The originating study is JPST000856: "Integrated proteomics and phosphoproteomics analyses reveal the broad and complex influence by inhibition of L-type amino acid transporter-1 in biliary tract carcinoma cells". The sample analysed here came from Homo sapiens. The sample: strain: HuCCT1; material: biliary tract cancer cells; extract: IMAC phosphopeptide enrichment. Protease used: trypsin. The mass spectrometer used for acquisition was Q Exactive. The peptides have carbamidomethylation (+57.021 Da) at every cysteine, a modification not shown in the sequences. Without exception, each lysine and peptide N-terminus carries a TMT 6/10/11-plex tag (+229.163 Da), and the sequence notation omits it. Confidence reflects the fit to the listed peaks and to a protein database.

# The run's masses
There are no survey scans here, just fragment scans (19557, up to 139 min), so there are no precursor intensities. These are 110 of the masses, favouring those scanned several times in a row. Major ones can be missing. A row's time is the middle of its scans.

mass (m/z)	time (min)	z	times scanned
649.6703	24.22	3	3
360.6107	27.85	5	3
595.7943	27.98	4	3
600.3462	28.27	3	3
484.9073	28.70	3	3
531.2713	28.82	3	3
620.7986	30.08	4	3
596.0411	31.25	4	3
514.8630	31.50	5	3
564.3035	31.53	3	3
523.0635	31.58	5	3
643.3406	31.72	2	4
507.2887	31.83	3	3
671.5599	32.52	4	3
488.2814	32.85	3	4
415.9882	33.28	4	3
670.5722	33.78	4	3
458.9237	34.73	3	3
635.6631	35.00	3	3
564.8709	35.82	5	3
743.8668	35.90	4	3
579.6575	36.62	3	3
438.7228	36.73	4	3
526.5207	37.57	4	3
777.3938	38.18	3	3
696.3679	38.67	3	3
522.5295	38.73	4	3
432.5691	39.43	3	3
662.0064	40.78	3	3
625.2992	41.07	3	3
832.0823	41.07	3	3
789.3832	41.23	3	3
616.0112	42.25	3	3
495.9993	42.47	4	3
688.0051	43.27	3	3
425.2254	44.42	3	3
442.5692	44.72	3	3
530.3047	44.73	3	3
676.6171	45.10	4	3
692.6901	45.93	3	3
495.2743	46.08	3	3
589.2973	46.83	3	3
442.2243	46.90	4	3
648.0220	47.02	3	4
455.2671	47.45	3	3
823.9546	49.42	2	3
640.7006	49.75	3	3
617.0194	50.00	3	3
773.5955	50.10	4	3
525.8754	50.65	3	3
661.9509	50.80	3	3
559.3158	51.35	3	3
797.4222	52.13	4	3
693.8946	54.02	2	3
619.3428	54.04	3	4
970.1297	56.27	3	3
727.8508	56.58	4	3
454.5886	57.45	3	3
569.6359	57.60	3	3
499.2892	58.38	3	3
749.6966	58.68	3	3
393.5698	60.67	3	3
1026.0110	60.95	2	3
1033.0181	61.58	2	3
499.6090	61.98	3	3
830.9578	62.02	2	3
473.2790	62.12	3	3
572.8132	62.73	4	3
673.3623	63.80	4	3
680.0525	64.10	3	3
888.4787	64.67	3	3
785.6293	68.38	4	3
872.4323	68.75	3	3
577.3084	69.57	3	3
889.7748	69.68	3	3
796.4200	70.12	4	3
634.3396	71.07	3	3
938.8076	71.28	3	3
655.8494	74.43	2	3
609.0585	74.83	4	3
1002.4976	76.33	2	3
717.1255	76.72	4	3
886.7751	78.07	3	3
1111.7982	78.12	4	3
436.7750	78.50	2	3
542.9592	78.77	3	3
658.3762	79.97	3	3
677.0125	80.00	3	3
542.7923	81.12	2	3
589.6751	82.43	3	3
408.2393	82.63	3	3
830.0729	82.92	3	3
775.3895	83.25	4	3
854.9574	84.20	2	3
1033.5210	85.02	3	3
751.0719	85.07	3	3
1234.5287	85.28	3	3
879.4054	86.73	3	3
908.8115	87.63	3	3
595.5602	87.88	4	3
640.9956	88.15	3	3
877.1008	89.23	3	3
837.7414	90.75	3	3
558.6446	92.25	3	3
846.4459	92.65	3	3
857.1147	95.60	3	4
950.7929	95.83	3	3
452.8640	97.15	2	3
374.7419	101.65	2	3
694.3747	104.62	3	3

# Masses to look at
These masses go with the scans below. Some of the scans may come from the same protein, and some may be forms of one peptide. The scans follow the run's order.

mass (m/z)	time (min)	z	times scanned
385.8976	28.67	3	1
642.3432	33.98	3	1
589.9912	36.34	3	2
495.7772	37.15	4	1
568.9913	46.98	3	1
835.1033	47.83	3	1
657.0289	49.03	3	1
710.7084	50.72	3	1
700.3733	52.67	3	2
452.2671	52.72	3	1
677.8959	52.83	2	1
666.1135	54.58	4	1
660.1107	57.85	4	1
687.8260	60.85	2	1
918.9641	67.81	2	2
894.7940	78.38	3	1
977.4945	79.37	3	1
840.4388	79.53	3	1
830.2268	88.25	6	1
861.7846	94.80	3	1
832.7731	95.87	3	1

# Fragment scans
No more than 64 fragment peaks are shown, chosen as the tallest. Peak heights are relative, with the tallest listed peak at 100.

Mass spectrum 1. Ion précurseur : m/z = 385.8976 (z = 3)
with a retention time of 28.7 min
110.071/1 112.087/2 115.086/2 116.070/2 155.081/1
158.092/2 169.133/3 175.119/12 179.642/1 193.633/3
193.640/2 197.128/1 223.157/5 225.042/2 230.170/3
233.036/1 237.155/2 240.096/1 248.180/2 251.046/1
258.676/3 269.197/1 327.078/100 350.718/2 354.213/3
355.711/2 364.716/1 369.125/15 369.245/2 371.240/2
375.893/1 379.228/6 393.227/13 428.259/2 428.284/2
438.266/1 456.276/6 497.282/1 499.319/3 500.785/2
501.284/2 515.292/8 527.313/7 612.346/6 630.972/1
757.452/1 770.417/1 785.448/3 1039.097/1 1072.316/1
Peak assignments: 175.119: y1, 371.240: y3, 428.259: y4, 515.292: y5, 612.346: y6, 770.417: y8, 193.640: b1++, 237.155: b2++, 364.716: b5++, 785.448: b6, 393.227: b6++, 158.092: y1-NH3, 354.213: y3-NH3, 497.282: y5-H2O, 456.276: b2-NH3, 527.313: b3-NH3, 355.711: b5-H2O++, 757.452: a6, 112.087: imm R-NH3, 230.170: intact tag
What it could be:
* RSAPSGPVR - 99%
Source protein: RNA-binding motif protein, X chromosome (RBMX, P38159)

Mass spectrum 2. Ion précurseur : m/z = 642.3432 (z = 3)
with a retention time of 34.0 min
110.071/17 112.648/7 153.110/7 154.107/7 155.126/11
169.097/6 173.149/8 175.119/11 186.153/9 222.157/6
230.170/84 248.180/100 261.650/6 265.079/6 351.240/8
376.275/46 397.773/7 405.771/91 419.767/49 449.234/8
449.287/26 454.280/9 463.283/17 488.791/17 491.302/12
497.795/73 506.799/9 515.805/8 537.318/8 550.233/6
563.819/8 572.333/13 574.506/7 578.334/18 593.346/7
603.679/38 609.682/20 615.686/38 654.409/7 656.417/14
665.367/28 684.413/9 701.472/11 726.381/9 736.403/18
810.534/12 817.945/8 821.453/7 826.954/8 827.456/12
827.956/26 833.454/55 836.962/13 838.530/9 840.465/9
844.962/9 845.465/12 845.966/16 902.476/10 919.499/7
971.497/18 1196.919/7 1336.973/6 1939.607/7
Peak assignments: 376.275: y1, 491.302: y2, 578.334: y3, 665.367: y4, 736.403: y5, 833.454: y6, 701.472: b3, 351.240: b3++, 838.530: b4, 419.767: b4++, 463.283: b5++, 902.476: y7-H3PO4, 454.280: b5-H2O++, 497.795: b6-H3PO4++, 726.381: b11-H3PO4++, 810.534: a4, 609.682: p-H3PO4+++, 110.071: imm H, 230.170: intact tag
What it could be:
* KGGHSS[Phospho]PASSDK - 98%
Source protein: PR domain zinc finger protein 2 (PRDM2, Q13029)

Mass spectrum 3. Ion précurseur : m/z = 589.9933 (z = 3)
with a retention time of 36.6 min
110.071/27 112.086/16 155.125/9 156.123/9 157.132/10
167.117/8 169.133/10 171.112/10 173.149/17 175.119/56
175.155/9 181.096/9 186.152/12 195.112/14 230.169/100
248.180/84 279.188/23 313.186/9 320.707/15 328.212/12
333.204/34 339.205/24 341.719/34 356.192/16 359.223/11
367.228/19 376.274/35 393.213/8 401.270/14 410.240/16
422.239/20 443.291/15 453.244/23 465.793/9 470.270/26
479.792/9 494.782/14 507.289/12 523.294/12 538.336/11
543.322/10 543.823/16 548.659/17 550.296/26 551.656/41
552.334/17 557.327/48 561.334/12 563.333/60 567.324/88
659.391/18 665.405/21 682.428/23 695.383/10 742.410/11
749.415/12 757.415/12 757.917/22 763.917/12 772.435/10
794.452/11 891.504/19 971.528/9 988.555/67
Peak assignments: 175.119: y1, 470.270: y4, 567.324: y5, 695.383: y6, 794.452: y7, 891.504: y8, 988.555: y9, 494.782: y9++, 443.291: b2, 356.192: y3-NH3, 453.244: y4-NH3, 550.296: y5-NH3, 971.528: y9-NH3, 682.428: b4-H3PO4, 341.719: b4-H3PO4++, 552.334: b8-H3PO4++, 557.327: p-H3PO4+++, 393.213: PPPT internal, 422.239: PPVQ internal, 112.086: imm R-NH3, 230.169: intact tag
What it could be:
* GRRT[Phospho]PPVQPPPTR - 99%
Source protein: Centrosomal protein CCDC61 (CCDC61, Q9Y6R9)

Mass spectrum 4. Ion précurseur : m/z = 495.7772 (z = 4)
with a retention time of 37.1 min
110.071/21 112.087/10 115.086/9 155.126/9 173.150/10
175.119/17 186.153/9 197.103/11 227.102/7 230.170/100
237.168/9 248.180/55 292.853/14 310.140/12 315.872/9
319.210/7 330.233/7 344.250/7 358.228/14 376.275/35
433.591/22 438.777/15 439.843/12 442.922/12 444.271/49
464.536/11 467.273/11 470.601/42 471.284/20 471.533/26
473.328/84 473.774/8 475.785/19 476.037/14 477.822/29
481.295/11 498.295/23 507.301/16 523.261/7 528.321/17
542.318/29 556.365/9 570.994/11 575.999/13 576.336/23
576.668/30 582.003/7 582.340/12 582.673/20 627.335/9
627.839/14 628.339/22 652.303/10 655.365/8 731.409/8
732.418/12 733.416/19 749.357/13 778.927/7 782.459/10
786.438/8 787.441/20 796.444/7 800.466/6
Peak assignments: 376.275: y1, 473.328: y2, 237.168: y2++, 358.228: b1, 444.271: b4++, 442.922: b8+++, 556.365: y3-H3PO4, 782.459: y5-H3PO4, 498.295: y7-H3PO4++, 542.318: b6-NH3++, 655.365: b8-NH3++, 330.233: a1, 471.284: p-H3PO4++++, 112.087: imm R-NH3, 230.170: intact tag, 471.533: p-H3PO4++++ isotope
What it could be:
* QKGDGRPET[Phospho]PK - 99%
Source protein: Nipped-B-like protein (NIPBL, Q6KC79)

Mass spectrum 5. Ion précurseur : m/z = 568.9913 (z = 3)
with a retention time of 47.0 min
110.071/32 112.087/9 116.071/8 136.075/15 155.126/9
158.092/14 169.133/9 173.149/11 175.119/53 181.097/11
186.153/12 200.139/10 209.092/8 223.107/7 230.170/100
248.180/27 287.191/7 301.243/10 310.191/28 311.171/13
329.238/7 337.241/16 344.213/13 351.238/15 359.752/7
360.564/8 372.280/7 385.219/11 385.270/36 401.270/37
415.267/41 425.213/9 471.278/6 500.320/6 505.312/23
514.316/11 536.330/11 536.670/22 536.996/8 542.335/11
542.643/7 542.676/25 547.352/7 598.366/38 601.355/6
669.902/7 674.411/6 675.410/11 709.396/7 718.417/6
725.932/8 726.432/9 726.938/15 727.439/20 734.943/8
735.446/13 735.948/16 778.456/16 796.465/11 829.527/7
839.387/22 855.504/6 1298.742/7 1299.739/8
Peak assignments: 175.119: y1, 598.366: y5, 344.213: b1, 351.238: b2++, 829.527: b3, 415.267: b3++, 158.092: y1-NH3, 385.219: y3-NH3, 778.456: y7-H3PO4, 505.312: b5-H3PO4++, 536.330: p-H3PO4+++, 311.171: PVN internal, 112.087: imm R-NH3, 230.170: intact tag
What it could be:
* NKQPT[Phospho]PVNIR - 99%
Source protein: Chromatin target of PRMT1 protein (CHTOP, Q9Y3Y2)

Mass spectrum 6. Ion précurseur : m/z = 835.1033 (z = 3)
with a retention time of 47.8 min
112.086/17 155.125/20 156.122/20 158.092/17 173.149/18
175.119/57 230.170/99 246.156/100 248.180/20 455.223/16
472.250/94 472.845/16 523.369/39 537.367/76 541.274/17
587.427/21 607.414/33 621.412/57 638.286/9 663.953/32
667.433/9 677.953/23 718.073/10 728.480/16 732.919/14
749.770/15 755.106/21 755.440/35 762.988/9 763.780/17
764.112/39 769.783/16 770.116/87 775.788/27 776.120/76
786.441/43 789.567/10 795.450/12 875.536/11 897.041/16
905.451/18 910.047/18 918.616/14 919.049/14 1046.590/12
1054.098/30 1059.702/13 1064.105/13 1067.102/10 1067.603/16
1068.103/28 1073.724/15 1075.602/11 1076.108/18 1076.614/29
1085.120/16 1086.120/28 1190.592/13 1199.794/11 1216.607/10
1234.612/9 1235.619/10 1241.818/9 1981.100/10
Peak assignments: 175.119: y1, 246.156: y2, 472.250: y4, 587.427: b1, 472.845: b2++, 1073.724: b3, 537.367: b3++, 1241.818: b5, 621.412: b5++, 677.953: b6++, 728.480: b7++, 158.092: y1-NH3, 455.223: y4-NH3, 541.274: y5-H3PO4, 762.988: b8-H3PO4++, 112.086: imm R-NH3, 230.170: intact tag
What it could be:
* KKEPAITS[Phospho]QNS[Phospho]PEAR - 95%
Source protein: Transcription elongation factor A protein 1 (TCEA1, P23193)

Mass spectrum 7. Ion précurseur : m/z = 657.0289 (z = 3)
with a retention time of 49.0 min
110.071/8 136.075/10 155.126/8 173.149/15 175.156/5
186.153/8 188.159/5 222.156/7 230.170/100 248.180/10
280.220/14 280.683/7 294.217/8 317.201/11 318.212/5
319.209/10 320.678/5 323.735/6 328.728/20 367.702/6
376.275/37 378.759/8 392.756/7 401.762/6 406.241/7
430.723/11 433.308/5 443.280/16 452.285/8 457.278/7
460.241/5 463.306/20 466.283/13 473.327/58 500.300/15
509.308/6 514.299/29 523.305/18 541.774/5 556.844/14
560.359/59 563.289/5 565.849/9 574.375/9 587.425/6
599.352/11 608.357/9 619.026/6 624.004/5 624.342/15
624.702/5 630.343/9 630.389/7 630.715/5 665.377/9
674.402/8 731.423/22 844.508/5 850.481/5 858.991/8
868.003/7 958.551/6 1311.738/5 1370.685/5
Peak assignments: 376.275: y1, 463.306: y2, 560.359: y3, 280.683: y3++, 674.402: y4, 731.423: y5, 844.508: y6, 958.551: y7, 587.425: b1, 294.217: b1++, 563.289: b5++, 328.728: b2-H3PO4++, 392.756: b3-H3PO4++, 457.278: b4-H3PO4++, 514.299: b5-H3PO4++, 599.352: b7-H3PO4++, 1311.738: b8-H3PO4, 230.170: intact tag
What it could be:
* KS[Phospho]QENLGNPSK - 99%
Source protein: Protein FAM234A (FAM234A, Q9H0X4)

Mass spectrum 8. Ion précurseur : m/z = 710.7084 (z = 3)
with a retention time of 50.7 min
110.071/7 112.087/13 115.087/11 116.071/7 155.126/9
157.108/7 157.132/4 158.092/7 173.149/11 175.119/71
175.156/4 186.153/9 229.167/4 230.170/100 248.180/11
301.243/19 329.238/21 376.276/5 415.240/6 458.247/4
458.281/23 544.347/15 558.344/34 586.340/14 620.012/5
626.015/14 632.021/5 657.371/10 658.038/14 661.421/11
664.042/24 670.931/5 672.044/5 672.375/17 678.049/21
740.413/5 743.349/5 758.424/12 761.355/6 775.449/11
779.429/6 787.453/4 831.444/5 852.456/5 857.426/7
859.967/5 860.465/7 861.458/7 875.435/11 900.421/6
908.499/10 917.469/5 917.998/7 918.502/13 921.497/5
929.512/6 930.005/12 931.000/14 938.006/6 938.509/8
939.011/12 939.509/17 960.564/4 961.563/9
Peak assignments: 175.119: y1, 329.238: b1, 458.281: b2, 586.340: b3, 657.371: b4, 758.424: b5, 558.344: b6++, 157.108: y1-H2O, 158.092: y1-NH3, 458.247: y4-NH3, 852.456: y13-H3PO4++, 740.413: b5-H2O, 779.429: b10-H3PO4++, 929.512: b13-H3PO4++, 301.243: a1, 678.049: p-H3PO4+++, 112.087: imm R-NH3, 230.170: intact tag
What it could be:
* VEQATKPS[Phospho]FESGRR - 80%
* VEQATKPSFES[Phospho]GRR - 15%
Localization is not certain.
Source protein: RNA-binding motif protein, X chromosome (RBMX, P38159)

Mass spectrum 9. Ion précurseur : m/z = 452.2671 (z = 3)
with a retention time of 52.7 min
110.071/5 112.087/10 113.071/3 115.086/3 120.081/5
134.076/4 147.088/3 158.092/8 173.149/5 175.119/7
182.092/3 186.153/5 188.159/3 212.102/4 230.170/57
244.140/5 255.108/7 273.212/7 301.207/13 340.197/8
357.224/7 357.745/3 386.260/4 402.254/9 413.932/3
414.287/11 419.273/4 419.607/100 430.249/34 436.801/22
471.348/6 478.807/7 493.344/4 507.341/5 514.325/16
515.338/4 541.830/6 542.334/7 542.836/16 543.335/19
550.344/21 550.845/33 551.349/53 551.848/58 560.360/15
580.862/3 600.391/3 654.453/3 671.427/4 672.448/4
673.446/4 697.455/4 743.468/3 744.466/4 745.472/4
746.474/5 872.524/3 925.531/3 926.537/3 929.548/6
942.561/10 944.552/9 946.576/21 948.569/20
Peak assignments: 175.119: y1, 301.207: b1, 430.249: b2, 543.335: b3, 507.341: b5++, 158.092: y1-NH3, 244.140: y2-H3PO4, 357.224: y3-H3PO4, 357.745: y4-H3PO4++, 414.287: y5-H3PO4++, 478.807: y6-H3PO4++, 273.212: a1, 402.254: a2, 515.338: a3, 419.607: p-H3PO4+++, 600.391: ELK internal, 112.087: imm R-NH3, 230.170: intact tag
What it could be:
* AELKLS[Phospho]R - 99%
Source protein: Ankyrin repeat and SAM domain-containing protein 1A (ANKS1A, Q92625)

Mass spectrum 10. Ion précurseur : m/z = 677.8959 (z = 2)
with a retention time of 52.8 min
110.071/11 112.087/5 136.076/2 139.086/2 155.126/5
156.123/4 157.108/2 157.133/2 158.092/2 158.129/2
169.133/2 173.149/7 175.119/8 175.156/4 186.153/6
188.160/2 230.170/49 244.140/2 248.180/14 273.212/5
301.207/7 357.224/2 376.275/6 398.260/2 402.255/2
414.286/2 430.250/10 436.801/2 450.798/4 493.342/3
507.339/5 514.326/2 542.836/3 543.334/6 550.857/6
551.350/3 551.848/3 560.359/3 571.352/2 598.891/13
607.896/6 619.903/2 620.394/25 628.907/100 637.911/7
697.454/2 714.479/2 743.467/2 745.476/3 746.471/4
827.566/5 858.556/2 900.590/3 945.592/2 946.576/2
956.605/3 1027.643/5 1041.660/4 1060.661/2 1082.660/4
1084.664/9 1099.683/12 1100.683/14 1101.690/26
The same neutral mass as scan 9, at another charge and at about the same time. The peaks in common include that scan's b1, b2, b3, b5++ and y1.
Peak assignments: 175.119: y1, 301.207: b1, 430.250: b2, 543.334: b3, 900.590: b4, 450.798: b4++, 507.339: b5++, 157.108: y1-H2O, 158.092: y1-NH3, 244.140: y2-H3PO4, 357.224: y3-H3PO4, 714.479: y4-H3PO4, 827.566: y5-H3PO4, 414.286: y5-H3PO4++, 956.605: y6-H3PO4, 273.212: a1, 402.255: a2, 628.907: p-H3PO4++, 112.087: imm R-NH3, 230.170: intact tag
What it could be:
* AELKLS[Phospho]R - 99%
Source protein: Ankyrin repeat and SAM domain-containing protein 1A (ANKS1A, Q92625)

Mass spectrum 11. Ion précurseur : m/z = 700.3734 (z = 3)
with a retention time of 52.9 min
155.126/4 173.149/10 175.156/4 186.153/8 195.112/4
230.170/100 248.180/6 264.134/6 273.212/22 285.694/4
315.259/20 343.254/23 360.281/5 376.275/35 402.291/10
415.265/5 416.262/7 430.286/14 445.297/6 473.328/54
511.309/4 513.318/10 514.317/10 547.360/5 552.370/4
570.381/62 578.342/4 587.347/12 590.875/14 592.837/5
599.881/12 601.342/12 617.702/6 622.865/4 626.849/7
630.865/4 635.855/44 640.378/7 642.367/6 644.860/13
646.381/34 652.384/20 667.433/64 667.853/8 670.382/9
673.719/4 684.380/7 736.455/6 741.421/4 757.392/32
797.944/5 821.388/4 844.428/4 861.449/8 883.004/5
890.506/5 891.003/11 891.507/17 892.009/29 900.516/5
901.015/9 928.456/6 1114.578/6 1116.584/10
Peak assignments: 376.275: y1, 473.328: y2, 570.381: y3, 285.694: y3++, 667.433: y4, 343.254: b1, 430.286: b2, 821.388: b5, 552.370: y3-H2O, 736.455: y5-H3PO4, 547.360: y6-H3PO4++, 587.347: y6-H2O++, 590.875: y7-H3PO4++, 630.865: y7-H2O++, 642.367: b4-CH4SO, 757.392: b5-CH4SO, 844.428: b6-CH4SO, 667.853: b8-H3PO4++, 315.259: a1, 402.291: a2, 230.170: intact tag
What it could be:
* LSM[Oxidation]EDSKS[Phospho]PPPK - 98%
Source protein: Regulation of nuclear pre-mRNA domain-containing protein 1B (RPRD1B, Q9NQG5)

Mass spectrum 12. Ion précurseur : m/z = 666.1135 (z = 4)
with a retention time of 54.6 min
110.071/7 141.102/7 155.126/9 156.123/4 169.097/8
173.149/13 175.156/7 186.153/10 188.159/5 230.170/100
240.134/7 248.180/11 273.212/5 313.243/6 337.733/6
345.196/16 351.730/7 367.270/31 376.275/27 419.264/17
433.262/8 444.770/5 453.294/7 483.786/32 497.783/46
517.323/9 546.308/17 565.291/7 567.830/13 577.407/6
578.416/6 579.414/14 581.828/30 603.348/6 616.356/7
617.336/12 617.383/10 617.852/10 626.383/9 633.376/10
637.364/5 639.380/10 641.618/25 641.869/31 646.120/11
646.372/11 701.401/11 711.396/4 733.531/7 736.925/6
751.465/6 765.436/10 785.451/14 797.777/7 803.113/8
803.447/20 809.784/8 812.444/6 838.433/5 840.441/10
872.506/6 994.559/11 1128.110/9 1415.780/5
Peak assignments: 376.275: y1, 733.531: y2, 367.270: y2++, 453.294: y4++, 517.323: y5++, 345.196: b1, 351.730: b2++, 433.262: b3++, 994.559: b4, 497.783: b4++, 546.308: b5++, 581.828: b6++, 616.356: y7-H3PO4++, 736.925: y10-H3PO4++, 785.451: y11-H3PO4++, 641.618: p-H3PO4++++, 240.134: PAA internal, 230.170: intact tag, 641.869: p-H3PO4++++ isotope
What it could be:
* DKYEPAAVS[Phospho]EQGDKK - 99%
Source protein: Sodium/potassium-transporting ATPase subunit alpha-1 (ATP1A1, P05023)

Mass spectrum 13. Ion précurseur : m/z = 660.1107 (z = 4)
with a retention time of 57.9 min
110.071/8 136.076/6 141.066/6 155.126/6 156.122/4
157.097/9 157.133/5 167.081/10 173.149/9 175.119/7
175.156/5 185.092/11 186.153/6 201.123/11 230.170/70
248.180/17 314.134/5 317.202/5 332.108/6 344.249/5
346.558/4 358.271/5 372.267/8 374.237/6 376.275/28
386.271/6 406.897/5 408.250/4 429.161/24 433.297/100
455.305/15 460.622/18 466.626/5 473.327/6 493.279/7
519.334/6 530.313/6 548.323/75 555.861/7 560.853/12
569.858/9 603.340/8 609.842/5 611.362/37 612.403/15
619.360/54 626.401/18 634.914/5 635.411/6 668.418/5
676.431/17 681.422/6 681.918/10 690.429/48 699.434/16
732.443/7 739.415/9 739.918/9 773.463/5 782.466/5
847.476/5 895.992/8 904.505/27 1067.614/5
Peak assignments: 376.275: y1, 433.297: y2, 548.323: y3, 619.360: y4, 732.443: y5, 847.476: y6, 386.271: b1, 372.267: b2++, 739.415: b8++, 493.279: b8+++, 530.313: y3-H2O, 455.305: b4-H3PO4++, 519.334: b5-H3PO4++, 569.858: b6-H3PO4++, 609.842: b6-H2O++, 626.401: b7-H3PO4++, 690.429: b8-H3PO4++, 782.466: b10-H3PO4++, 904.505: b12-H3PO4++, 157.097: PS-CO internal, 167.081: PS-H2O internal, 185.092: PS internal, 314.134: PSE internal, 332.108: SED internal, 429.161: PSED internal, 230.170: intact tag, 739.918: b8++ isotope
What it could be:
* RKPS[Phospho]QTLQPSEDLADGK - 99%
Source protein: PR domain zinc finger protein 2 (PRDM2, Q13029)

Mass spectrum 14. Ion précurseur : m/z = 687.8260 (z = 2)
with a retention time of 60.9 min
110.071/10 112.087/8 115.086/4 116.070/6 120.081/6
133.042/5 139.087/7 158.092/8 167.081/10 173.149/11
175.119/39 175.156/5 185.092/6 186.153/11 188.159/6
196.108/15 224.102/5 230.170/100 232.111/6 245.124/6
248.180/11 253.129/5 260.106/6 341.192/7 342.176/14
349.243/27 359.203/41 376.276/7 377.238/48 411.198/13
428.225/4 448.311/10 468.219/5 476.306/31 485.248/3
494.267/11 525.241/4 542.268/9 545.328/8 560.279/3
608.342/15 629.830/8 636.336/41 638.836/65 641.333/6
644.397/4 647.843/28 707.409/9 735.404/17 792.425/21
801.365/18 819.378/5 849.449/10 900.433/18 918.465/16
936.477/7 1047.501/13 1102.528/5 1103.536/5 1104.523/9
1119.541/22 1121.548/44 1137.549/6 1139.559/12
Peak assignments: 175.119: y1, 359.203: y3, 377.238: b1, 476.306: b2, 636.336: b3, 735.404: b4, 792.425: b5, 849.449: b6, 158.092: y1-NH3, 245.124: y2-NH3, 341.192: y3-H2O, 342.176: y3-NH3, 428.225: y4-H3PO4, 485.248: y5-H3PO4, 542.268: y6-H3PO4, 641.333: y7-H3PO4, 801.365: y8-H3PO4, 900.433: y9-H3PO4, 918.465: b7-H3PO4, 349.243: a1, 448.311: a2, 608.342: a3, 707.409: a4, 638.836: p-H3PO4++, 167.081: PS-H2O internal, 185.092: PS internal, 232.111: VC-CO internal, 260.106: VC internal, 112.087: imm R-NH3, 120.081: imm F, 133.042: imm C(cam), 230.170: intact tag
What it could be:
* FVCVGGS[Phospho]PSR - 99%
Source protein: Uridine phosphorylase 1 (UPP1, Q16831)

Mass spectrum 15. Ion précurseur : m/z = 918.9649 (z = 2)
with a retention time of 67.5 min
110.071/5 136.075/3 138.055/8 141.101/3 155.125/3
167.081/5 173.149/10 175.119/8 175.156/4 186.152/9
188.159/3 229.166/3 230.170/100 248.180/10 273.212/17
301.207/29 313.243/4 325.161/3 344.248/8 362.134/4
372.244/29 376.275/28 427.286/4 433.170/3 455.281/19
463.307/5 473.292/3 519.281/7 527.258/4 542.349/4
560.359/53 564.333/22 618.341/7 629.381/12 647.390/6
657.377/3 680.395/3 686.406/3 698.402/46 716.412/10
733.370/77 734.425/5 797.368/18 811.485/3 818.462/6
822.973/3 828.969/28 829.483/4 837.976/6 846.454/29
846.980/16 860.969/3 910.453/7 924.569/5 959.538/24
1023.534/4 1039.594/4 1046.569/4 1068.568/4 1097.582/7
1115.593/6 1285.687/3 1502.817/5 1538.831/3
Peak assignments: 376.275: y1, 463.307: y2, 560.359: y3, 647.390: y4, 301.207: b1, 372.244: b2, 519.281: b3, 797.368: b5, 910.453: b6, 1023.534: b7, 542.349: y3-H2O, 629.381: y4-H2O, 716.412: y5-H3PO4, 455.281: b3-CH4SO, 618.341: b4-CH4SO, 733.370: b5-CH4SO, 846.454: b6-CH4SO, 959.538: b7-CH4SO, 273.212: a1, 344.248: a2, 136.075: imm Y, 230.170: intact tag
What it could be:
* AAM[Oxidation]YDIIS[Phospho]SPSK - 75%
* AAM[Oxidation]YDIISS[Phospho]PSK - 25%
Localization is not certain.
Source protein: Nipped-B-like protein (NIPBL, Q6KC79)

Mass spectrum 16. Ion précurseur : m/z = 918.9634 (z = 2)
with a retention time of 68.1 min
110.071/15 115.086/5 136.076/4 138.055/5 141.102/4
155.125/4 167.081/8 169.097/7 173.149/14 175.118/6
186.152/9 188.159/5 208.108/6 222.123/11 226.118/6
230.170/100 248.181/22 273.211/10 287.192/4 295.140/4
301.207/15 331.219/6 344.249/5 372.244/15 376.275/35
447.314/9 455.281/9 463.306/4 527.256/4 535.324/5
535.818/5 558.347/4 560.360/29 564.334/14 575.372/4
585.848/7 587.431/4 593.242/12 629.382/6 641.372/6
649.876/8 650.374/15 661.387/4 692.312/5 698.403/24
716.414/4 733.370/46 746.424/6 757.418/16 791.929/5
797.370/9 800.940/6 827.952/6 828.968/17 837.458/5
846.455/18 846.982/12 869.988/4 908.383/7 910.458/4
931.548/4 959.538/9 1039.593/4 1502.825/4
Peak assignments: 376.275: y1, 463.306: y2, 560.360: y3, 301.207: b1, 372.244: b2, 797.370: b5, 910.458: b6, 629.382: y4-H3PO4, 716.414: y5-H3PO4, 455.281: b3-CH4SO, 733.370: b5-CH4SO, 846.455: b6-CH4SO, 959.538: b7-CH4SO, 273.211: a1, 344.249: a2, 136.076: imm Y, 230.170: intact tag
What it could be:
* AAM[Oxidation]YDIISS[Phospho]PSK - 90%
* AAM[Oxidation]YDIIS[Phospho]SPSK - 10%
Localization is not certain.
Source protein: Nipped-B-like protein (NIPBL, Q6KC79)

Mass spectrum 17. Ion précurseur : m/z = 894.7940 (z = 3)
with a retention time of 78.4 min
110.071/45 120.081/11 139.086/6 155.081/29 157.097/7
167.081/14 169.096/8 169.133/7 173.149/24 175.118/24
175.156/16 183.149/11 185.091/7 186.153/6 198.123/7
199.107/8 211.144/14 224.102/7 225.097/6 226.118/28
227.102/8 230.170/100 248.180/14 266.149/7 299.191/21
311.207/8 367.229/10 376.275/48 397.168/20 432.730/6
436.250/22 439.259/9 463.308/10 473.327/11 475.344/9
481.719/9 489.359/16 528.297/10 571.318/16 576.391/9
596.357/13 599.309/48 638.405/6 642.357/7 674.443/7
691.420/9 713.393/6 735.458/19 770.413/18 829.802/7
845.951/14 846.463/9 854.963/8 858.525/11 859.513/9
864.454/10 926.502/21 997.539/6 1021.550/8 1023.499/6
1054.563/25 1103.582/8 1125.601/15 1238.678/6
Peak assignments: 175.118: y1, 571.318: y5, 642.357: y6, 713.393: y7, 770.413: y8, 926.502: y10, 997.539: y11, 1054.563: y12, 1125.601: y13, 1238.678: y14, 367.229: b1, 481.719: b6++, 436.250: b2-H3PO4, 599.309: b3-H3PO4, 864.454: b6-H3PO4, 432.730: b6-H3PO4++, 226.118: PGA internal, 266.149: PPA internal, 110.071: imm H, 230.170: intact tag
What it could be:
* HS[Phospho]YPPALGSPGALAGAGVGAAGPLER - 98%
Source protein: LIM domain-containing protein ajuba (AJUBA, Q96IF1)

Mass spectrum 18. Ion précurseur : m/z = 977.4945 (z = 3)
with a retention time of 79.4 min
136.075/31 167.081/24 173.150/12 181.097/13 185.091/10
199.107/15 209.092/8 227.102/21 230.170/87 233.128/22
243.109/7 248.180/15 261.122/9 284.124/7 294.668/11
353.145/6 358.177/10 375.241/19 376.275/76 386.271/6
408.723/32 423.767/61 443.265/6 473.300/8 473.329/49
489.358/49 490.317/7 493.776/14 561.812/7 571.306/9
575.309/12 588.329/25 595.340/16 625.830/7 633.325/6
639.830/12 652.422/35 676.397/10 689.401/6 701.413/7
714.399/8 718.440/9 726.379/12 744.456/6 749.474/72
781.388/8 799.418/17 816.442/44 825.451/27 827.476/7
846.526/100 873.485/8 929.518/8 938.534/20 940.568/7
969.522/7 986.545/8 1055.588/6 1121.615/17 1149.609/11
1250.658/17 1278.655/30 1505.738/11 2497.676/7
Peak assignments: 376.275: y1, 489.358: y2, 652.422: y3, 749.474: y4, 375.241: y4++, 846.526: y5, 423.767: y5++, 386.271: b1, 473.300: b2, 588.329: b3, 294.668: b3++, 701.413: b4, 816.442: b5, 408.723: b5++, 929.518: b6, 986.545: b7, 493.776: b7++, 1149.609: b8, 575.309: b8++, 1278.655: b9, 639.830: b9++, 781.388: b12++, 633.325: y9-NH3++, 571.306: b3-NH3, 799.418: b5-NH3, 969.522: b7-NH3, 1121.615: a8, 1250.658: a9, 167.081: SP-H2O internal, 185.091: SP internal, 199.107: EP-CO internal, 209.092: EP-H2O internal, 227.102: EP internal, 233.128: PY-CO internal, 261.122: PY internal, 284.124: PEG internal, 358.177: PPY internal, 136.075: imm Y, 230.170: intact tag
What it could be:
* RSDLDLGYEPEGSASPT[Phospho]PPYLK - 70%
* RSDLDLGYEPEGSAS[Phospho]PTPPYLK - 25%
* RSDLDLGYEPEGS[Phospho]ASPTPPYLK - 5%
Localization is not certain.
Source protein: Axin-1 (AXIN1, O15169)

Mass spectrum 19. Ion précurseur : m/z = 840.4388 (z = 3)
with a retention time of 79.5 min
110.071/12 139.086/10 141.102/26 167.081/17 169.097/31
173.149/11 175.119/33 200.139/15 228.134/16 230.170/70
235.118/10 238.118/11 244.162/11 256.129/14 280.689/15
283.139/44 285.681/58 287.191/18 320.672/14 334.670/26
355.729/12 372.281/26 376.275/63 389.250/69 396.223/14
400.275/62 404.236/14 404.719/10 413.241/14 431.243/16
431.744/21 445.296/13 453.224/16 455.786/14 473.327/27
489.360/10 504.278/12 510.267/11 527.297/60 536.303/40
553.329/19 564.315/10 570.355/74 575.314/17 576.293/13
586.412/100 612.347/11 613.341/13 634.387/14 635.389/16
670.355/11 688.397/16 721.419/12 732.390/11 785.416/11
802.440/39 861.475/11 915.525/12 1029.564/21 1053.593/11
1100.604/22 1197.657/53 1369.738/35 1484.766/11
Peak assignments: 175.119: y1, 389.250: y3, 504.278: y4, 575.314: y5, 688.397: y6, 802.440: y7, 915.525: y8, 1029.564: y9, 1100.604: y10, 1197.657: y11, 1369.738: y13, 244.162: b2++, 334.670: b3++, 785.416: y7-NH3, 570.355: b3-H3PO4, 285.681: b3-H3PO4++, 413.241: b6-H3PO4++, 453.224: b6-H2O++, 238.118: PAS-H2O internal, 256.129: PAS internal, 283.139: PAN internal, 396.223: PANI internal, 510.267: PANIN internal, 230.170: intact tag
What it could be:
* TRT[Phospho]PASINATPANINLADLTR - 85%
Source protein: Transcription elongation factor SPT6 (SUPT6H, Q7KZ85)

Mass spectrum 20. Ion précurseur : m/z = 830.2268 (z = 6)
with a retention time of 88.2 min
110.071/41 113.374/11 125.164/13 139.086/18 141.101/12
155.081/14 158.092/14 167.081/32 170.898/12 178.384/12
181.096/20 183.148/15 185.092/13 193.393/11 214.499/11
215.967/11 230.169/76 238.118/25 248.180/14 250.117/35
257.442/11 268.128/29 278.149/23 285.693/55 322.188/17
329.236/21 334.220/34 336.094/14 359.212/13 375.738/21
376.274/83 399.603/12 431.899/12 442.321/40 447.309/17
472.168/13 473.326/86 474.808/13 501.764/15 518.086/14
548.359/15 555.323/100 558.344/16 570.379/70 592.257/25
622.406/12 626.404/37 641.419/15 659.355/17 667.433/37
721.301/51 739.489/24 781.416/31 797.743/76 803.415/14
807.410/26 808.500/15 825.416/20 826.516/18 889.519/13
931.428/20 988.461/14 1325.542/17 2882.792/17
Peak assignments: 376.274: y1, 473.326: y2, 570.379: y3, 285.693: y3++, 667.433: y4, 334.220: y4++, 501.764: y7++, 329.236: b1, 442.321: b2, 626.404: b4, 739.489: b5, 826.516: b6, 375.738: y5-H3PO4++, 336.094: PGT[Phospho] internal, 110.071: imm H, 230.169: intact tag
What it could be:
* VLPSISLS[Phospho]PGPQPPKS[Phospho]PGPHSEEEDEAEPS[Phospho]TVPGT[Phospho]PPPK - 25%
* VLPSISLS[Phospho]PGPQPPKS[Phospho]PGPHS[Phospho]EEEDEAEPSTVPGT[Phospho]PPPK - 25%
* VLPSISLS[Phospho]PGPQPPKS[Phospho]PGPHSEEEDEAEPST[Phospho]VPGT[Phospho]PPPK - 15%
* VLPSISLS[Phospho]PGPQPPKSPGPHS[Phospho]EEEDEAEPS[Phospho]TVPGT[Phospho]PPPK - 5%
Localization is not certain.
Source protein: Cell cycle checkpoint control protein RAD9A (RAD9A, Q99638), if the peptide is right

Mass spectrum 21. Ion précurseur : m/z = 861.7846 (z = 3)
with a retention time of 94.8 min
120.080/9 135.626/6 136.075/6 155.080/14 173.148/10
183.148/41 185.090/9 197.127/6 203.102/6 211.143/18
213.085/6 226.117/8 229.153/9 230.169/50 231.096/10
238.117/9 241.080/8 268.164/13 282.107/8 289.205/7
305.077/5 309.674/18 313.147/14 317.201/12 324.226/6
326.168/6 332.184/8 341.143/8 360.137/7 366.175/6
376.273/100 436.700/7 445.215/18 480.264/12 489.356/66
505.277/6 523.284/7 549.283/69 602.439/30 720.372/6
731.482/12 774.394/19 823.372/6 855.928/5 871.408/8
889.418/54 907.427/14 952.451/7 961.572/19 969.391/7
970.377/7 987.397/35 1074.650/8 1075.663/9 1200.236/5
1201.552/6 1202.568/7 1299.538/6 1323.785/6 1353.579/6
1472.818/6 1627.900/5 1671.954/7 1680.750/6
Peak assignments: 376.273: y1, 489.356: y2, 602.439: y3, 731.482: y4, 961.572: y6, 1074.650: y7, 317.201: b1, 480.264: b2, 987.397: b6, 1299.538: b10, 549.283: b3-H3PO4, 774.394: b5-H3PO4, 889.418: b6-H3PO4, 969.391: b6-H2O, 970.377: b6-NH3, 1201.552: b10-H3PO4, 289.205: a1, 155.080: GP internal, 183.148: PL-CO internal, 185.090: PS internal, 203.102: TE-CO internal, 211.143: PL internal, 213.085: DP internal, 226.117: PQ internal, 231.096: TE internal, 268.164: GPL internal, 313.147: PSAG internal, 324.226: PLL internal, 341.143: PQD internal, 360.137: TEE internal, 523.284: PSAGPL internal, 136.075: imm Y, 230.169: intact tag, 1075.663: y7 isotope
What it could be:
* SYS[Phospho]PQDPSAGPLLTEELIK - 99%
Source protein: Regulation of nuclear pre-mRNA domain-containing protein 1B (RPRD1B, Q9NQG5)

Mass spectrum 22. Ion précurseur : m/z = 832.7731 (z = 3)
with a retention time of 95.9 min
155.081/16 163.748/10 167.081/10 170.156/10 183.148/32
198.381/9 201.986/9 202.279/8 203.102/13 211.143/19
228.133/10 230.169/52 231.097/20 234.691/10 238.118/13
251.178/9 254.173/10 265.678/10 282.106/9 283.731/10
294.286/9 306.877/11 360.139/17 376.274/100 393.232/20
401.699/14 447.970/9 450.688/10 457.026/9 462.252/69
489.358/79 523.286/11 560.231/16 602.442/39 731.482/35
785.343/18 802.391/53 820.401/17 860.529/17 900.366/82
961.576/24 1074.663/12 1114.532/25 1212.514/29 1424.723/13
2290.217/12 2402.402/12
Compared with scan 21, the neutral mass is about 87.03 Da lighter. The peaks in common include scan 21's y1, y2, y3, y4, y6 and y7. Shifted by that mass: that scan's b2 to 393.232 (b1 here), b6 to 900.366 (b5 here), b10 to 1212.514 (b9 here).
Peak assignments: 376.274: y1, 489.358: y2, 602.442: y3, 731.482: y4, 860.529: y5, 961.576: y6, 1074.663: y7, 393.232: b1, 560.231: b2, 785.343: b4, 900.366: b5, 1212.514: b9, 462.252: b2-H3PO4, 802.391: b5-H3PO4, 1114.532: b9-H3PO4, 155.081: GP internal, 183.148: PL-CO internal, 203.102: TE-CO internal, 211.143: PL internal, 231.097: TE internal, 360.139: TEE internal, 523.286: PSAGPL internal, 230.169: intact tag
What it could be:
* YS[Phospho]PQDPSAGPLLTEELIK - 99%
Source protein: Regulation of nuclear pre-mRNA domain-containing protein 1B (RPRD1B, Q9NQG5)

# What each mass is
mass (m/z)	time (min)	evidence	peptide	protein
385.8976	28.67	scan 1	RSAPSGPVR	RBMX
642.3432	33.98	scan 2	KGGHSS[Phospho]PASSDK	PRDM2
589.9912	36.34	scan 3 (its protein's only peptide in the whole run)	GRRT[Phospho]PPVQPPPTR	CCDC61 (rests on one peptide)
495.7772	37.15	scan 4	QKGDGRPET[Phospho]PK	NIPBL
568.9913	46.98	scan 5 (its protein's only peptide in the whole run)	NKQPT[Phospho]PVNIR	CHTOP (rests on one peptide)
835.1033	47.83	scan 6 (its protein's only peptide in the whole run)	KKEPAITS[Phospho]QNS[Phospho]PEAR	TCEA1 (rests on one peptide)
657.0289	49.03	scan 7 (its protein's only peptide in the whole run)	KS[Phospho]QENLGNPSK	FAM234A (rests on one peptide)
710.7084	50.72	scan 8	VEQATKPS[Phospho]FESGRR (site uncertain)	RBMX
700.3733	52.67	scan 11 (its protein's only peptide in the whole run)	LSM[Oxidation]EDSKS[Phospho]PPPK	RPRD1B (rests on one peptide)
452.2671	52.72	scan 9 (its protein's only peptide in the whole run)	AELKLS[Phospho]R	ANKS1A (rests on one peptide)
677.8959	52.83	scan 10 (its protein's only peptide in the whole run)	AELKLS[Phospho]R	ANKS1A (rests on one peptide)
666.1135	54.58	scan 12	DKYEPAAVS[Phospho]EQGDKK	ATP1A1
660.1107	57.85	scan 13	RKPS[Phospho]QTLQPSEDLADGK	PRDM2
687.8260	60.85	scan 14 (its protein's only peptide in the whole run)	FVCVGGS[Phospho]PSR	UPP1 (rests on one peptide)
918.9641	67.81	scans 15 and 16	AAM[Oxidation]YDIISS[Phospho]PSK (site uncertain)	NIPBL
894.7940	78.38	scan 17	HS[Phospho]YPPALGSPGALAGAGVGAAGPLER	AJUBA
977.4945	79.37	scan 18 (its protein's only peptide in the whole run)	RSDLDLGYEPEGSASPT[Phospho]PPYLK (site uncertain)	AXIN1 (rests on one peptide)
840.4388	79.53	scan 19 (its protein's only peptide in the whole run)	TRT[Phospho]PASINATPANINLADLTR	SUPT6H (rests on one peptide)
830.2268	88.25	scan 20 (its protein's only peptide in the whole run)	VLPSISLS[Phospho]PGPQPPKS[Phospho]PGPHSEEEDEAEPS[Phospho]TVPGT[Phospho]PPPK (only a guess)	RAD9A, if the peptide is right (rests on one peptide)
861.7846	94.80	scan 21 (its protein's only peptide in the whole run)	SYS[Phospho]PQDPSAGPLLTEELIK	RPRD1B (rests on one peptide)
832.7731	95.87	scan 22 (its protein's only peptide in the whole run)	YS[Phospho]PQDPSAGPLLTEELIK	RPRD1B (rests on one peptide)

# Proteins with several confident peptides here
- Scans 1 and 8: 2 peptides of RNA-binding motif protein, X chromosome (RBMX, P38159). These scans cover residues 81-94 and 164-172 of its 391 residues.
- Scans 2 and 13: 2 peptides of PR domain zinc finger protein 2 (PRDM2, Q13029). These scans cover residues 418-434 and 1496-1507 of its 1718 residues.
- Scans 4, 15 and 16: 2 peptides of Nipped-B-like protein (NIPBL, Q6KC79). These scans cover residues 342-353 and 727-737 of its 2804 residues.
- Scans 11, 21 and 22: 3 peptides of Regulation of nuclear pre-mRNA domain-containing protein 1B (RPRD1B, Q9NQG5). These scans cover residues 127-138 and 164-182 of its 326 residues.